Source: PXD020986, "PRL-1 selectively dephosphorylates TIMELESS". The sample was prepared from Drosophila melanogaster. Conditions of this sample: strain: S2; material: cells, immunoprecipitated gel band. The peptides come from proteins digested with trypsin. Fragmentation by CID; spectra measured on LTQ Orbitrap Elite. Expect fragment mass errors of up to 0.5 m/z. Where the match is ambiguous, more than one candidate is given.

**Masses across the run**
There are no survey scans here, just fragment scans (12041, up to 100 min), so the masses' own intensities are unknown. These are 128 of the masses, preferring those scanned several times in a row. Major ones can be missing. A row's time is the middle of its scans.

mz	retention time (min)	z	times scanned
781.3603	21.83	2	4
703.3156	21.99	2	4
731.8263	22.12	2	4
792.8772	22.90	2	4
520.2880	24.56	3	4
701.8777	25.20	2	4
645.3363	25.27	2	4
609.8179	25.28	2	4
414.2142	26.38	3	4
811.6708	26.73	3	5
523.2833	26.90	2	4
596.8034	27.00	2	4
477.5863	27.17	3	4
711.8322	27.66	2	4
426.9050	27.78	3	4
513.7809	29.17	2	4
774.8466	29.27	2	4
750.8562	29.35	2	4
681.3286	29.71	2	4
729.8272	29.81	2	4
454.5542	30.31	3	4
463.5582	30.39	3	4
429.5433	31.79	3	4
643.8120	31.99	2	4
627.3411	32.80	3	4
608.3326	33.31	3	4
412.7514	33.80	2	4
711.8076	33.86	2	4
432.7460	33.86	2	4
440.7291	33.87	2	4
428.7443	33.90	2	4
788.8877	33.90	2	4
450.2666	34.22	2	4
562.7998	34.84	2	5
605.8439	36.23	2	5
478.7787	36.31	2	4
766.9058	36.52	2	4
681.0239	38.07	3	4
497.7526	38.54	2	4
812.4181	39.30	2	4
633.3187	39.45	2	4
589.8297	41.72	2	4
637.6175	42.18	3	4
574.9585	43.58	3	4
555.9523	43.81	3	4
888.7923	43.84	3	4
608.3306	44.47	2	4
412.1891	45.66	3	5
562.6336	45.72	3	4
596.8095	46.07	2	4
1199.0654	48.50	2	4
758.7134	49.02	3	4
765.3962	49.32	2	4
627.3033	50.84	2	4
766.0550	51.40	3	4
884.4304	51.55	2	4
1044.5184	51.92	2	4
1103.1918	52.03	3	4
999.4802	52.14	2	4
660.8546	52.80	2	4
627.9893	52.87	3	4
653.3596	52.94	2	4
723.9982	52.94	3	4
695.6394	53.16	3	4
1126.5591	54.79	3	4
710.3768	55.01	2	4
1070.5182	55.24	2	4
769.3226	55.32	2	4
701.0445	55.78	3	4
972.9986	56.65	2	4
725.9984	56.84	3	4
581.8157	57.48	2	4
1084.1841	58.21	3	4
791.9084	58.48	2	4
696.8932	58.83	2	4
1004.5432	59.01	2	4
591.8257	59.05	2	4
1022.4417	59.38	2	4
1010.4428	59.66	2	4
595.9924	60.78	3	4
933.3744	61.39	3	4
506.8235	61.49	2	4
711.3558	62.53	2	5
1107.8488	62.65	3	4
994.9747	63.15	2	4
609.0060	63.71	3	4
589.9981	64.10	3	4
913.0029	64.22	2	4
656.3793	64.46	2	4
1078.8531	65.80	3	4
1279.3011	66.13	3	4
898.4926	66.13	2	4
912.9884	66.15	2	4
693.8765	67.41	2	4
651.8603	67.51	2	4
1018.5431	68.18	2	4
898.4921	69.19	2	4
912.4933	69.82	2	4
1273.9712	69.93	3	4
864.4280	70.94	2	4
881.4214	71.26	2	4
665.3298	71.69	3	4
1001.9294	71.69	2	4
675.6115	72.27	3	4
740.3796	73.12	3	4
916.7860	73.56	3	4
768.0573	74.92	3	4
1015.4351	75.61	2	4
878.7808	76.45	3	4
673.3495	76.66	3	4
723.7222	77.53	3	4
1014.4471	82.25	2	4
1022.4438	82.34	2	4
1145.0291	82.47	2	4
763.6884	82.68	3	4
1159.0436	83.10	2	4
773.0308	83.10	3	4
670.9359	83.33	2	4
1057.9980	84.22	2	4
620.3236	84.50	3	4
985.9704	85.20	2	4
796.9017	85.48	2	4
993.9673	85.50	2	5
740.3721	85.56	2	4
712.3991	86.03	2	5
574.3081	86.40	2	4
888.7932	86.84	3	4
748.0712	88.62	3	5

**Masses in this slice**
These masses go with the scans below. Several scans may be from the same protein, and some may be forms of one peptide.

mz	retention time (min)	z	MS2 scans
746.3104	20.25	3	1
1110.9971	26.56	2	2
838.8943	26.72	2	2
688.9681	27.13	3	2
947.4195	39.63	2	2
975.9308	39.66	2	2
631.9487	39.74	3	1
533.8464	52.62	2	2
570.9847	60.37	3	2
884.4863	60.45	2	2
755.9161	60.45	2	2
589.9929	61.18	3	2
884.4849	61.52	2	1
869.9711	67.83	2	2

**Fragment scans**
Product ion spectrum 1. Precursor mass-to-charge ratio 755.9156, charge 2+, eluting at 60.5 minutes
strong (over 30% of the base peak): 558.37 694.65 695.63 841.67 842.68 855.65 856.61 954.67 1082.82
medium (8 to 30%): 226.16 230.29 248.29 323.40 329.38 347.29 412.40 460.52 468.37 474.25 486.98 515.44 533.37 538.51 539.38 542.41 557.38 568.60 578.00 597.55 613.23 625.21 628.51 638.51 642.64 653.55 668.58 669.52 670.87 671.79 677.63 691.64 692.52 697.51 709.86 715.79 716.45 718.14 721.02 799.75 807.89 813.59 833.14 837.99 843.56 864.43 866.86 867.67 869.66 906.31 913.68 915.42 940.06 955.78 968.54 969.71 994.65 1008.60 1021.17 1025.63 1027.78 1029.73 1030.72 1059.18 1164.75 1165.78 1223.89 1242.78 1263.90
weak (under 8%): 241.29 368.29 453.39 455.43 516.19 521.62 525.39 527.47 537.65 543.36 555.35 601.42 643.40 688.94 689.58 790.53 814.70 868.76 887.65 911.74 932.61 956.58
Peptide candidates:
  LGEEGALFPHIVTK - 0.99
Protein: Uncharacterized protein, isoform C (Dmel\CG30122, E1JGL8)
Assignments: 230.29 y2-18, 248.29 y2, 329.38 y3-18, 347.29 y3, 460.52 y4, 468.37 b5-18, 539.38 b6-18, 557.38 b6, 597.55 y5, 694.65 y6, 695.63 y6 iso1, 841.67 y7, 954.67 y8, 955.78 y8 iso1, 1025.63 y9, 1082.82 y10, 1164.75 b11, 1165.78 b11 iso1, 1263.90 b12

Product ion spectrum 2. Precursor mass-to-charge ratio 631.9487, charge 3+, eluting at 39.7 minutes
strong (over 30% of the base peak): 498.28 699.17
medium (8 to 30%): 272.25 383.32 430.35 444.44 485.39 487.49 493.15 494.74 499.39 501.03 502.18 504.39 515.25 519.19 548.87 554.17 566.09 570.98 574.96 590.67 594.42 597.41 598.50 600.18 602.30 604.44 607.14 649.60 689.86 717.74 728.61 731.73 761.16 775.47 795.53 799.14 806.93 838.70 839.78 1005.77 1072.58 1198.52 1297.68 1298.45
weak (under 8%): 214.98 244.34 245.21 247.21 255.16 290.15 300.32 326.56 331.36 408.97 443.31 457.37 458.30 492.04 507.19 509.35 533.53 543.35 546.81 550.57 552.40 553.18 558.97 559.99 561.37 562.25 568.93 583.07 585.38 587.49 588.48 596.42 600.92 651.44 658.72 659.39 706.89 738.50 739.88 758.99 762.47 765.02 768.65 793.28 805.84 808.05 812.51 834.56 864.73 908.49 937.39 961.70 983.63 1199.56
Peptide candidates:
  SQTTEDEYEDVVPEPR - 0.90
Protein: Uncharacterized protein, isoform C (Dmel\CG30122, E1JGL8)
Assignments: 272.25 y2, 383.32 y3-18, 498.28 y4, 499.39 y4 iso1, 552.40 y9^2+, 597.41 y5, 600.18 b10^2+, 649.60 b11^2+, 689.86 b12-18^2+, 699.17 b12^2+, 1198.52 b10, 1199.56 b10 iso1, 1297.68 b11

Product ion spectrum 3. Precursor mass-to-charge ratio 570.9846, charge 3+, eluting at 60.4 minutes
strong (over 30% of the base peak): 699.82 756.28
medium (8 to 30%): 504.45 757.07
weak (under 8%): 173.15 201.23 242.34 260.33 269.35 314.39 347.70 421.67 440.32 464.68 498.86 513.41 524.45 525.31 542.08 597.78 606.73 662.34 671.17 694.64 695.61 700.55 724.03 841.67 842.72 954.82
Peptide candidates:
  SILGEEGALFPHIVTK - 0.99
Protein: Uncharacterized protein, isoform C (Dmel\CG30122, E1JGL8)
Assignments: 173.15 a2, 201.23 b2, 504.45 y9-18^2+ or y14^3+, 542.08 y10^2+, 606.73 y11^2+, 671.17 y12^2+, 694.64 y6, 699.82 y13^2+, 756.28 y14^2+, 954.82 y8

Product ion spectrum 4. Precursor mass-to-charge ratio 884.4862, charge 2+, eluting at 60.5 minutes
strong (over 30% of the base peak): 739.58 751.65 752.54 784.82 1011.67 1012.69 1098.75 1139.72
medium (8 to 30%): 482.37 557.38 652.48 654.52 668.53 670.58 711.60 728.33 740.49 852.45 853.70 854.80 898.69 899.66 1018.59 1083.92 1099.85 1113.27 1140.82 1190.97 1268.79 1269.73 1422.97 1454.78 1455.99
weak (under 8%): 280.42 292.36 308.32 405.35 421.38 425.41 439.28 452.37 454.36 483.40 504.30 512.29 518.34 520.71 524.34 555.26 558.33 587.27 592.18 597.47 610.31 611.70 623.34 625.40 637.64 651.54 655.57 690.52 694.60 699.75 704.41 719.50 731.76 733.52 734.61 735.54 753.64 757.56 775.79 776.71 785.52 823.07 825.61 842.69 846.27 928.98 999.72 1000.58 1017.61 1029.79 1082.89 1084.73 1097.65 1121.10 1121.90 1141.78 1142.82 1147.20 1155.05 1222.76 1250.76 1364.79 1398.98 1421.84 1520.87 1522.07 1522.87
Compared with scan 3, the neutral mass is about 57.03 Da heavier. Shifted by that mass, divided by the ion's charge: that scan's y6 to 751.65, y8 to 1011.67, y13^2+ to 728.33, y14^2+ to 784.82.
Peptide candidates:
  SILGEEGALFPH(+57.02)IVTK - 0.70
Protein: Uncharacterized protein, isoform C (Dmel\CG30122, E1JGL8), if the peptide is right
Assignments: 482.37 b5-18, 483.40 b5-18 iso1, 654.52 y5, 655.57 y5 iso1, 668.53 b7-18, 711.60 b13^2+, 728.33 y13^2+, 733.52 y6-18, 751.65 y6, 752.54 y6 iso1, 757.56 b8, 784.82 y14^2+, 852.45 b9-18, 898.69 y7, 899.66 y7 iso1, 1011.67 y8, 1012.69 y8 iso1, 1017.61 b10, 1139.72 y10, 1140.82 y10 iso1, 1250.76 y11-18, 1268.79 y11, 1269.73 y11 iso1, 1421.84 b13, 1454.78 y13, 1520.87 b14, 1522.07 b14 iso1

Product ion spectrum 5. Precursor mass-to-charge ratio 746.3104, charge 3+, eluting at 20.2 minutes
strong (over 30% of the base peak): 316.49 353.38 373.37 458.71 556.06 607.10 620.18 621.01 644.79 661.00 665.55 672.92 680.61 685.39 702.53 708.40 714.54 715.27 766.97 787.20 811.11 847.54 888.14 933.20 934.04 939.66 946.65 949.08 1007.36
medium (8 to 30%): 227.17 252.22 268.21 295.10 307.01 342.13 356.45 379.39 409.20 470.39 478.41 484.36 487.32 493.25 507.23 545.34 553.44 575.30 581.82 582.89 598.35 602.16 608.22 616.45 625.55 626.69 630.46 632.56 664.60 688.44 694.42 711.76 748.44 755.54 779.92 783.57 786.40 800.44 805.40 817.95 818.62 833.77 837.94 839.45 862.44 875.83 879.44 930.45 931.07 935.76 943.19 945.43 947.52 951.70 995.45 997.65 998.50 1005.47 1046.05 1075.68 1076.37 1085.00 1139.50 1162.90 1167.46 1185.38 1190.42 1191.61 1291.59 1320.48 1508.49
Peptide candidates:
  DEDGKASSEKDEEEAEDPEK - 0.99
Protein: Uncharacterized protein, isoform C (Dmel\CG30122, E1JGL8)
Assignments: 342.13 b3-18, 373.37 y3, 409.20 y7^2+, 545.34 b5, 581.82 b11^2+, 616.45 b6 or b17-18^3+, 688.44 y6, 708.40 y19^3+, 811.11 b15^2+, 875.83 b16^2+, 933.20 b17^2+, 939.66 y17^2+, 946.65 y8, 947.52 y8 iso1, 1046.05 b19^2+, 1190.42 y10, 1191.61 y10 iso1, 1291.59 b12

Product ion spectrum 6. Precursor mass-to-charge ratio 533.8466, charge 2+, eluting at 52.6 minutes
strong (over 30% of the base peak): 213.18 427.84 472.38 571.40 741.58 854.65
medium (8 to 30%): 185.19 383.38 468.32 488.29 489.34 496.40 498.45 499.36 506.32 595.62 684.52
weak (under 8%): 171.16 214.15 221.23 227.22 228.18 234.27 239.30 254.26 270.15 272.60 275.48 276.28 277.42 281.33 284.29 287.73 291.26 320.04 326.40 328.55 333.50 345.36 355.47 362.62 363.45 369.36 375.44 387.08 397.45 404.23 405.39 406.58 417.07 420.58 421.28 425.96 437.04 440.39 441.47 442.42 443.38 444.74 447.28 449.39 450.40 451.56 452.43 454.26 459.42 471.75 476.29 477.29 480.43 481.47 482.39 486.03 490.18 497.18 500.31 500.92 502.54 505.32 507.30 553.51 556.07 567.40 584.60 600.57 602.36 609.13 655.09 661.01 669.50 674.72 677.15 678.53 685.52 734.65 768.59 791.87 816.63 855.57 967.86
Peptide candidates:
  VLIGLVPVEK - 0.99
Protein: Uncharacterized protein, isoform C (Dmel\CG30122, E1JGL8)
Assignments: 185.19 a2, 213.18 b2, 276.28 y2, 326.40 b3, 375.44 y3, 383.38 b4, 427.84 y8^2+, 472.38 y4, 496.40 b5, 571.40 y5, 595.62 b6, 684.52 y6, 685.52 y6 iso1, 741.58 y7, 854.65 y8, 855.57 y8 iso1

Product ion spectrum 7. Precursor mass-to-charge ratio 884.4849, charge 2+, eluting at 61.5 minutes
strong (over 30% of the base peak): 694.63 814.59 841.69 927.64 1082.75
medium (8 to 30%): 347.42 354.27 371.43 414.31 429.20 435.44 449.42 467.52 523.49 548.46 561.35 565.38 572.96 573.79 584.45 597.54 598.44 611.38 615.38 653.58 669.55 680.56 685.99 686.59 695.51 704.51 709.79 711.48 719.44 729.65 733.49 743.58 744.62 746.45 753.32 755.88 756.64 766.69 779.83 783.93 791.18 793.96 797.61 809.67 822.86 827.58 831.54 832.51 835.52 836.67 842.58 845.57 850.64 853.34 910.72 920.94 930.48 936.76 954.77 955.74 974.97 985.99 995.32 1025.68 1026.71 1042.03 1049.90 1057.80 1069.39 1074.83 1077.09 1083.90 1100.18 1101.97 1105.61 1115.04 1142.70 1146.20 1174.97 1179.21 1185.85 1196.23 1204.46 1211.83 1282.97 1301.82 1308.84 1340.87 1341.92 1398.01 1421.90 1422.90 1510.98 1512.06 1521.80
Relative to scan 1, this peptide measures about 257.14 Da heavier. Recurring here: that scan's y3, y5, y6, y7, y8, y9 and y10. Moved by the same mass: scan 1's b6 to 814.59 (b8 here), b11 to 1421.90 (b13 here).
Peptide candidates:
  (+57.02)-SILGEEGALFPHIVTK - 0.75
Protein: Uncharacterized protein, isoform C (Dmel\CG30122, E1JGL8), if the peptide is right
Assignments: 347.42 y3, 371.43 b3, 597.54 y5, 686.59 b6, 694.63 y6, 695.51 y6 iso1, 743.58 b7, 744.62 b7 iso1, 814.59 b8, 841.69 y7, 927.64 b9, 936.76 y8-18, 954.77 y8, 1025.68 y9, 1082.75 y10, 1083.90 y10 iso1, 1211.83 y11, 1308.84 b12, 1340.87 y12, 1398.01 y13, 1421.90 b13, 1422.90 b13 iso1, 1510.98 y14, 1512.06 y14 iso1

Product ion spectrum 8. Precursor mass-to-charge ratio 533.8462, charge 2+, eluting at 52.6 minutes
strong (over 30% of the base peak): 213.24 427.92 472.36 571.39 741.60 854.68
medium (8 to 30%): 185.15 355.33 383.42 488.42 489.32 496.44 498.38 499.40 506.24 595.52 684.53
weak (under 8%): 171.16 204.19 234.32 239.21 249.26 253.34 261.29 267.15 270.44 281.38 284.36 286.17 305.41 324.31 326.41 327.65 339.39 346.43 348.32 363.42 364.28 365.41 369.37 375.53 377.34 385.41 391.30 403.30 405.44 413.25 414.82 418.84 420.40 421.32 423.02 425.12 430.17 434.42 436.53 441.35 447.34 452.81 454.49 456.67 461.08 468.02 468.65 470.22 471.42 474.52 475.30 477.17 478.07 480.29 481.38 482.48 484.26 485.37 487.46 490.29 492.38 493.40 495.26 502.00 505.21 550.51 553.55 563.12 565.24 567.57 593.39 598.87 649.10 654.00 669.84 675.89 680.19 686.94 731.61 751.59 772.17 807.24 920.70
The same precursor as scan 6 and at about the same time. Shared peaks include that scan's b5, b6, y4, y5, y6, y7, y8 and y8^2+.
Peptide candidates:
  VLIGLVPVEK - 0.99
Protein: Uncharacterized protein, isoform C (Dmel\CG30122, E1JGL8)
Assignments: 185.15 a2, 213.24 b2, 326.41 b3, 355.33 a4, 383.42 b4, 427.92 y8^2+, 472.36 y4, 496.44 b5, 571.39 y5, 595.52 b6, 684.53 y6, 741.60 y7, 854.68 y8, 920.70 b9

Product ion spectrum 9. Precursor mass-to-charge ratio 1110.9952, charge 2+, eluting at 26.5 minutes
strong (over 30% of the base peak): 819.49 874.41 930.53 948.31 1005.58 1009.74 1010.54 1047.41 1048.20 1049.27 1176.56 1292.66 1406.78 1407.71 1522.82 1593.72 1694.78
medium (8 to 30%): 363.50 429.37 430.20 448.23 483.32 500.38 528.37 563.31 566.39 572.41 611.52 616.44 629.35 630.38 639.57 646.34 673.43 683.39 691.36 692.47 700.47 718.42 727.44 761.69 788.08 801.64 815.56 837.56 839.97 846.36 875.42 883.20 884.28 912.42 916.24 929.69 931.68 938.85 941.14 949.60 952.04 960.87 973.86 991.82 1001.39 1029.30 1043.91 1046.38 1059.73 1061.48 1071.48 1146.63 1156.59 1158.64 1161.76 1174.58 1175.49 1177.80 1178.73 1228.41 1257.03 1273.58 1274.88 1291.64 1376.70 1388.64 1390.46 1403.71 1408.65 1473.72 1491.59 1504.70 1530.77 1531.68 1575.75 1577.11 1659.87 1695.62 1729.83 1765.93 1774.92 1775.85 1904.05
Peptide candidates:
  VLDEATADDDEVEKKDEDGK - 0.90
Protein: Uncharacterized protein, isoform C (Dmel\CG30122, E1JGL8)
Assignments: 429.37 a4, 448.23 y4, 500.38 a5, 528.37 b5, 563.31 y5, 629.35 b6, 646.34 y11^2+, 673.43 y6-18, 691.36 y6, 692.47 y6 iso1, 700.47 b7, 815.56 b8, 819.49 y7, 883.20 y16^2+, 912.42 b9-18, 930.53 b9, 931.68 b9 iso1, 948.31 y8, 1009.74 b18^2+, 1047.41 y9, 1061.48 y19^2+, 1156.59 b11-18, 1158.64 y10-18, 1174.58 b11, 1175.49 b11 iso1, 1176.56 y10, 1273.58 b12, 1291.64 y11, 1388.64 y12-18, 1406.78 y12, 1504.70 y13-17, 1530.77 b14

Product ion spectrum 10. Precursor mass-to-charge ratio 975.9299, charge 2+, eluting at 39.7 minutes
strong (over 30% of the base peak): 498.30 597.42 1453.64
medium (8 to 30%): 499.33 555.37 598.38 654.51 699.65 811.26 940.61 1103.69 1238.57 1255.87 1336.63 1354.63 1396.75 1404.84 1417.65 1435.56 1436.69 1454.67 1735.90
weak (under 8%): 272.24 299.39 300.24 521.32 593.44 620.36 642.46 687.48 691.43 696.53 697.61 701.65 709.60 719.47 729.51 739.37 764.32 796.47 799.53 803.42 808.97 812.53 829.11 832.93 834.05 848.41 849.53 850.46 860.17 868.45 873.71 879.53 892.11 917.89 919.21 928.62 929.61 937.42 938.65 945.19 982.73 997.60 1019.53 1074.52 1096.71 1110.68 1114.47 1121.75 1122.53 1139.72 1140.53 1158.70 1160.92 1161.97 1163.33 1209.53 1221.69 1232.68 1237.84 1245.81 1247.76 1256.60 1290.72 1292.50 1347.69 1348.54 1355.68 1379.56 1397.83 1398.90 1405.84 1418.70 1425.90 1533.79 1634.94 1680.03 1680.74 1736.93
Peptide candidates:
  SQTTE(+57.02)DEYEDVVPEPR - 0.40
  SQTTED(+57.02)EYEDVVPEPR - 0.35
Positional isomers that this scan does not fully resolve.
Protein: Uncharacterized protein, isoform C (Dmel\CG30122, E1JGL8), if the peptide is right
Assignments, taking the likeliest candidate: 272.24 y2, 300.24 b3-17, 498.30 y4, 499.33 y4 iso1, 597.42 y5, 598.38 y5 iso1, 691.43 a6, 696.53 y6, 697.61 y6 iso1, 719.47 b6, 848.41 b7, 849.53 b7 iso1, 868.45 y14^2+, 940.61 y8, 1103.69 y9, 1122.53 b9-18, 1140.53 b9, 1232.68 y10, 1238.57 b10-17, 1336.63 b11-18, 1347.69 y11, 1348.54 y11 iso1, 1354.63 b11, 1355.68 b11 iso1, 1435.56 b12-18, 1453.64 b12, 1454.67 b12 iso1, 1634.94 y13, 1735.90 y14, 1736.93 y14 iso1

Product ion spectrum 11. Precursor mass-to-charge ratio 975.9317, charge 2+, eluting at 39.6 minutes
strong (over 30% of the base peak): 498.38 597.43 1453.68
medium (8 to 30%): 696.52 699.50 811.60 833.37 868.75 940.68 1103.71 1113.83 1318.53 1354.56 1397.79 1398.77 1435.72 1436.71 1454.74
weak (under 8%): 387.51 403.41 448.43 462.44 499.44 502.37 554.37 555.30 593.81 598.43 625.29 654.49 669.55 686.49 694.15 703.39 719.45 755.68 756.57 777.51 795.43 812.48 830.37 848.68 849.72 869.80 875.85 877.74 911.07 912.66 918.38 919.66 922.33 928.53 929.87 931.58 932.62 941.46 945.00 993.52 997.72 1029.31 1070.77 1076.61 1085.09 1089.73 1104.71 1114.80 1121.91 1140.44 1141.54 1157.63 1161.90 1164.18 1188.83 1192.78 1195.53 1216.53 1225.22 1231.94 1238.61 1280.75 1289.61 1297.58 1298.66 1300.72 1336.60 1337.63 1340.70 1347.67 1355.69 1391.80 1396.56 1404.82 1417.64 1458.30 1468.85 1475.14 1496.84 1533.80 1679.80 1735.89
Peptide candidates:
  SQTTEDE(+57.02)YEDVVPEPR - 0.40
  SQTTE(+57.02)DEYEDVVPEPR - 0.20
  SQTTED(+57.02)EYEDVVPEPR - 0.15
Positional isomers that this scan does not fully resolve.
Protein: Uncharacterized protein, isoform C (Dmel\CG30122, E1JGL8), if the peptide is right
Assignments, taking the likeliest candidate: 498.38 y4, 499.44 y4 iso1, 597.43 y5, 598.43 y5 iso1, 696.52 y6, 811.60 y7, 812.48 y7 iso1, 830.37 b7-18, 868.75 y14^2+, 940.68 y8, 993.52 b8-18, 1103.71 y9, 1104.71 y9 iso1, 1140.44 b9, 1141.54 b9 iso1, 1238.61 b10-17, 1289.61 y10, 1336.60 b11-18, 1354.56 b11, 1355.69 b11 iso1, 1404.82 y11, 1435.72 b12-18, 1453.68 b12, 1454.74 b12 iso1, 1679.80 b14, 1735.89 y14

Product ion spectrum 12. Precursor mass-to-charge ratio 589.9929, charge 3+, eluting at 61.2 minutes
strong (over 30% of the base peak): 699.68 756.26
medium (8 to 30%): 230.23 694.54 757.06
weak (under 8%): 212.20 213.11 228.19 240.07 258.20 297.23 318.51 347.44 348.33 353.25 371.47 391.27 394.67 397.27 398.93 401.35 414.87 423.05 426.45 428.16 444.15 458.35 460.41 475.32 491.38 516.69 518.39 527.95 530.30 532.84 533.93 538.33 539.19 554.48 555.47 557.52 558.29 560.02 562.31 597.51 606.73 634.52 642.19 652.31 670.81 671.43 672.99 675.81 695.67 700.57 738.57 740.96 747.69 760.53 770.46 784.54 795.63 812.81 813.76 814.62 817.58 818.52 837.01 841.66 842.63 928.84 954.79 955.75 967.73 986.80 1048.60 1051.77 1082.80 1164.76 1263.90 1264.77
Relative to scan 3, the neutral mass is about 57.02 Da heavier. Shared peaks include scan 3's y6, y8, y11^2+, y13^2+ and y14^2+. Moved by the same mass: that scan's b2 to 258.20.
Peptide candidates:
  (+57.02)-SILGEEGALFPHIVTK - 0.80
Protein: Uncharacterized protein, isoform C (Dmel\CG30122, E1JGL8), if the peptide is right
Assignments: 230.23 a2 or y2-18, 258.20 b2, 371.47 b3, 460.41 y4, 557.52 b5, 597.51 y5, 606.73 y11^2+, 694.54 y6, 695.67 y6 iso1, 699.68 y13^2+, 756.26 y14^2+, 812.81 y15^2+, 841.66 y7, 842.63 y7 iso1, 954.79 y8, 955.75 y8 iso1

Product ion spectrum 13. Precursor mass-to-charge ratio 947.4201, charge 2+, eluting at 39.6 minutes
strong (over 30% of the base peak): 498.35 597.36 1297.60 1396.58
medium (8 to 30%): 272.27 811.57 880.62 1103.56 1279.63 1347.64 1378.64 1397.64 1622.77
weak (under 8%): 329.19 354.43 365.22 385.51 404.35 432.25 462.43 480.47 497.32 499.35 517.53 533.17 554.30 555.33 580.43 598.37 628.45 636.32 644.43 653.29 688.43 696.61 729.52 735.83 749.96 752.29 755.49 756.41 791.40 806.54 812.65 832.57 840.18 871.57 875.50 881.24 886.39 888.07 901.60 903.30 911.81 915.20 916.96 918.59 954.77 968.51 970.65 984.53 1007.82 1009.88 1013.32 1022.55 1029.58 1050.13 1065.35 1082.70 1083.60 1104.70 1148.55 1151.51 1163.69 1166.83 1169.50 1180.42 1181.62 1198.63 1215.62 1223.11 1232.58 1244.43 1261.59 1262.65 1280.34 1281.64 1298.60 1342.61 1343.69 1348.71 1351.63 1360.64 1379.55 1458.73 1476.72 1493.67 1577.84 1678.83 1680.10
The same neutral mass as scan 2, in a different charge state and at about the same time. The peaks in common include that scan's b10, b11, y2, y4 and y5.
Peptide candidates:
  SQTTEDEYEDVVPEPR - 0.99
Protein: Uncharacterized protein, isoform C (Dmel\CG30122, E1JGL8)
Assignments: 272.27 y2, 480.47 y4-18, 498.35 y4, 499.35 y4 iso1, 580.43 y5-17, 597.36 y5, 598.37 y5 iso1, 644.43 b6-18, 696.61 y6, 791.40 b7, 811.57 y7, 812.65 y7 iso1, 840.18 y14^2+, 1065.35 b9-18, 1083.60 b9, 1103.56 y9, 1104.70 y9 iso1, 1180.42 b10-18, 1181.62 b10-17, 1198.63 b10, 1215.62 y10-17, 1232.58 y10, 1279.63 b11-18, 1297.60 b11, 1298.60 b11 iso1, 1347.64 y11, 1348.71 y11 iso1, 1378.64 b12-18, 1396.58 b12, 1397.64 b12 iso1, 1458.73 y12-18, 1493.67 b13, 1577.84 y13, 1622.77 b14, 1678.83 y14

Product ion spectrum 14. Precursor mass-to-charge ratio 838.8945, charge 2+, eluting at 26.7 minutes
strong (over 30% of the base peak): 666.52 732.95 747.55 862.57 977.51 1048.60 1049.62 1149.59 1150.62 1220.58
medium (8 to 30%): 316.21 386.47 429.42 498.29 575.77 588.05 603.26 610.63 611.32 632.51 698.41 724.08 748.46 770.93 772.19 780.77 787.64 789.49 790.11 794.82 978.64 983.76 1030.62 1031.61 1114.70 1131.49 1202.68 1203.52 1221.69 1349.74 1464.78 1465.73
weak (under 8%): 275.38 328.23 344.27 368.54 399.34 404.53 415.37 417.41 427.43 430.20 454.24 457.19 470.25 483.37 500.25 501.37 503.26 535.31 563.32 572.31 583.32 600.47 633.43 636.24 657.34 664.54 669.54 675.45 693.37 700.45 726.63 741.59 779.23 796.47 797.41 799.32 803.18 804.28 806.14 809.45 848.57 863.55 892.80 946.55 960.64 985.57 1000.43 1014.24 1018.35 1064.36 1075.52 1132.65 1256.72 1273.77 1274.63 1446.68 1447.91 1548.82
Against scan 9, the neutral mass is about 544.20 Da lighter. The peaks in common include that scan's b7 and b12. Moved by the same mass, divided by the ion's charge: that scan's y7 to 275.38 (y2 here), y10 to 632.51 (y5 here), y11 to 747.55 (y6 here), y12 to 862.57 (y7 here), y19^2+ to 789.49 (y14^2+ here).
Peptide candidates:
  VLDEATADDDEVEKK - 0.99
Protein: Uncharacterized protein, isoform C (Dmel\CG30122, E1JGL8)
Assignments: 275.38 y2, 328.23 b3, 429.42 a4, 611.32 b6-18, 632.51 y5, 633.43 y5 iso1, 666.52 y12-18^2+, 675.45 y12^2+, 700.45 b7, 724.08 y13-18^2+, 732.95 y13^2+, 747.55 y6, 748.46 y6 iso1, 789.49 y14^2+, 862.57 y7, 863.55 y7 iso1, 977.51 y8, 978.64 y8 iso1, 1030.62 y9-18, 1031.61 y9-17, 1048.60 y9, 1049.62 y9 iso1, 1149.59 y10, 1150.62 y10 iso1, 1202.68 y11-18, 1203.52 y11-18 iso1, 1220.58 y11, 1221.69 y11 iso1, 1273.77 b12, 1349.74 y12, 1446.68 y13-18, 1464.78 y13, 1465.73 y13 iso1

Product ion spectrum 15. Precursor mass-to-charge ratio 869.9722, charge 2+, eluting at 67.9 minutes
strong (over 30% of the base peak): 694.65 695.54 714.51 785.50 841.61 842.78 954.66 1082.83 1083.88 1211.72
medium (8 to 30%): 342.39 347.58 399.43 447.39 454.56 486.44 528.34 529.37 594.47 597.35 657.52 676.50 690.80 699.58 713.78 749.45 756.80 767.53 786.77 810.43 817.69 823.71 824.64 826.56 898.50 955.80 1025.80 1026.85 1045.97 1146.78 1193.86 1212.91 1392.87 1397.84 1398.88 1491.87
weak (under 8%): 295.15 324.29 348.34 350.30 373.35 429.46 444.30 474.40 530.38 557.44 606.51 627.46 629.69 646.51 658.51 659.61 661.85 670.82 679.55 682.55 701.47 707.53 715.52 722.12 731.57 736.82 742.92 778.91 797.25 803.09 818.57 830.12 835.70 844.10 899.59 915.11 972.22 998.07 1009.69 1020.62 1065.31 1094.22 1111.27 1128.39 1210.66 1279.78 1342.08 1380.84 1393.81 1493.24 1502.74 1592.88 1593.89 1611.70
Against scan 3, this peptide measures about 28.00 Da heavier. Shared peaks include scan 3's y6, y8, y11^2+ and y13^2+.
Peptide candidates:
  (+27.99)-SILGEEGALFPHIVTK - 0.80
  S(+27.99)ILGEEGALFPHIVTK - 0.05
Positional isomers that this scan does not fully resolve.
Protein: Uncharacterized protein, isoform C (Dmel\CG30122, E1JGL8)
Assignments, taking the likeliest candidate: 324.29 b3-18, 342.39 b3, 347.58 y3, 399.43 b4, 528.34 b5, 597.35 y5, 606.51 y11^2+, 657.52 b6, 658.51 b6 iso1, 676.50 y6-18, 694.65 y6, 695.54 y6 iso1, 699.58 y13^2+, 714.51 b7, 715.52 b7 iso1, 767.53 b8-18, 785.50 b8, 823.71 y7-18, 824.64 y7-17, 841.61 y7, 842.78 y7 iso1, 898.50 b9, 899.59 b9 iso1, 954.66 y8, 955.80 y8 iso1, 1025.80 y9, 1026.85 y9 iso1, 1082.83 y10, 1083.88 y10 iso1, 1193.86 y11-18, 1211.72 y11, 1212.91 y11 iso1, 1279.78 b12, 1380.84 y13-17, 1392.87 b13, 1393.81 b13 iso1, 1397.84 y13, 1398.88 y13 iso1, 1491.87 b14, 1592.88 b15, 1593.89 b15 iso1

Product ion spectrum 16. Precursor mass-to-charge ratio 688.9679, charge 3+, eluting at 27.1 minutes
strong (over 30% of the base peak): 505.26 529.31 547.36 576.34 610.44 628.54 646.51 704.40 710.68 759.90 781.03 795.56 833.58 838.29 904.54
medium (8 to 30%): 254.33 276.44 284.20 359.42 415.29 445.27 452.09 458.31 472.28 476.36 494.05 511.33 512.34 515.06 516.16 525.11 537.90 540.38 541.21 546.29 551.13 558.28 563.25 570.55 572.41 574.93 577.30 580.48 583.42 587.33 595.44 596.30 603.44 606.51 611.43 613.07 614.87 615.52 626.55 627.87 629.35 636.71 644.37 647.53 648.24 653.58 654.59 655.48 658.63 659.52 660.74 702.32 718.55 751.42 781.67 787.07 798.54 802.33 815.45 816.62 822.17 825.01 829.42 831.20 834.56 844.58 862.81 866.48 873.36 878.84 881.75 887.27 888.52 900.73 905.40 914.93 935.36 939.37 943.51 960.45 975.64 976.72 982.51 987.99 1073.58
Peptide candidates:
  SSETAAVSNGDAAAEQANDEK - 0.99
Protein: Uncharacterized protein, isoform C (Dmel\CG30122, E1JGL8)
Assignments: 458.31 b5-18, 476.36 b5, 505.26 y4, 529.31 b6-18, 547.36 b6, 576.34 y5, 577.30 y5 iso1, 646.51 b7, 647.53 b7 iso1, 704.40 y6, 710.68 y14^2+, 759.90 y15^2+, 781.03 b17^2+, 795.56 y16^2+, 815.45 y7-18, 831.20 y17^2+, 833.58 y7, 834.56 y7 iso1, 838.29 b18^2+, 881.75 y18^2+, 904.54 y8 or b10, 975.64 y9, 976.72 y9 iso1

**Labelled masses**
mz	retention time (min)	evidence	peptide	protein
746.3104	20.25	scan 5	DEDGKASSEKDEEEAEDPEK	Uncharacterized protein, isoform C (E1JGL8)
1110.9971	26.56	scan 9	VLDEATADDDEVEKKDEDGK	Uncharacterized protein, isoform C (E1JGL8)
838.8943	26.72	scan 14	VLDEATADDDEVEKK	Uncharacterized protein, isoform C (E1JGL8)
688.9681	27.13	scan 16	SSETAAVSNGDAAAEQANDEK	Uncharacterized protein, isoform C (E1JGL8)
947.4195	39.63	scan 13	SQTTEDEYEDVVPEPR	Uncharacterized protein, isoform C (E1JGL8)
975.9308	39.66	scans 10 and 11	SQTTE(+57.02)DEYEDVVPEPR (only a guess)	Uncharacterized protein, isoform C (E1JGL8), if the peptide is right
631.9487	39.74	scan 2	SQTTEDEYEDVVPEPR	Uncharacterized protein, isoform C (E1JGL8)
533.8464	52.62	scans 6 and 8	VLIGLVPVEK	Uncharacterized protein, isoform C (E1JGL8)
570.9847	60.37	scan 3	SILGEEGALFPHIVTK	Uncharacterized protein, isoform C (E1JGL8)
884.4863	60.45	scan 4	SILGEEGALFPH(+57.02)IVTK (uncertain)	Uncharacterized protein, isoform C (E1JGL8), if the peptide is right
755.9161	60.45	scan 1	LGEEGALFPHIVTK	Uncharacterized protein, isoform C (E1JGL8)
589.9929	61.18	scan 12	(+57.02)-SILGEEGALFPHIVTK (uncertain)	Uncharacterized protein, isoform C (E1JGL8), if the peptide is right
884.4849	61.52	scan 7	(+57.02)-SILGEEGALFPHIVTK (uncertain)	Uncharacterized protein, isoform C (E1JGL8), if the peptide is right
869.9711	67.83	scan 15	(+27.99)-SILGEEGALFPHIVTK (site uncertain)	Uncharacterized protein, isoform C (E1JGL8)

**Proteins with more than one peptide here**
- Scans 1, 2, 3, 5, 6, 8, 9, 13, 14, 15 and 16: 8 peptides of Uncharacterized protein, isoform C (Dmel\CG30122, E1JGL8). These scans cover residues 452-467, 517-551, 596-616, 659-674 and 684-693 of its 1272 residues. Scans 4, 7, 10, 11 and 12 may belong here too.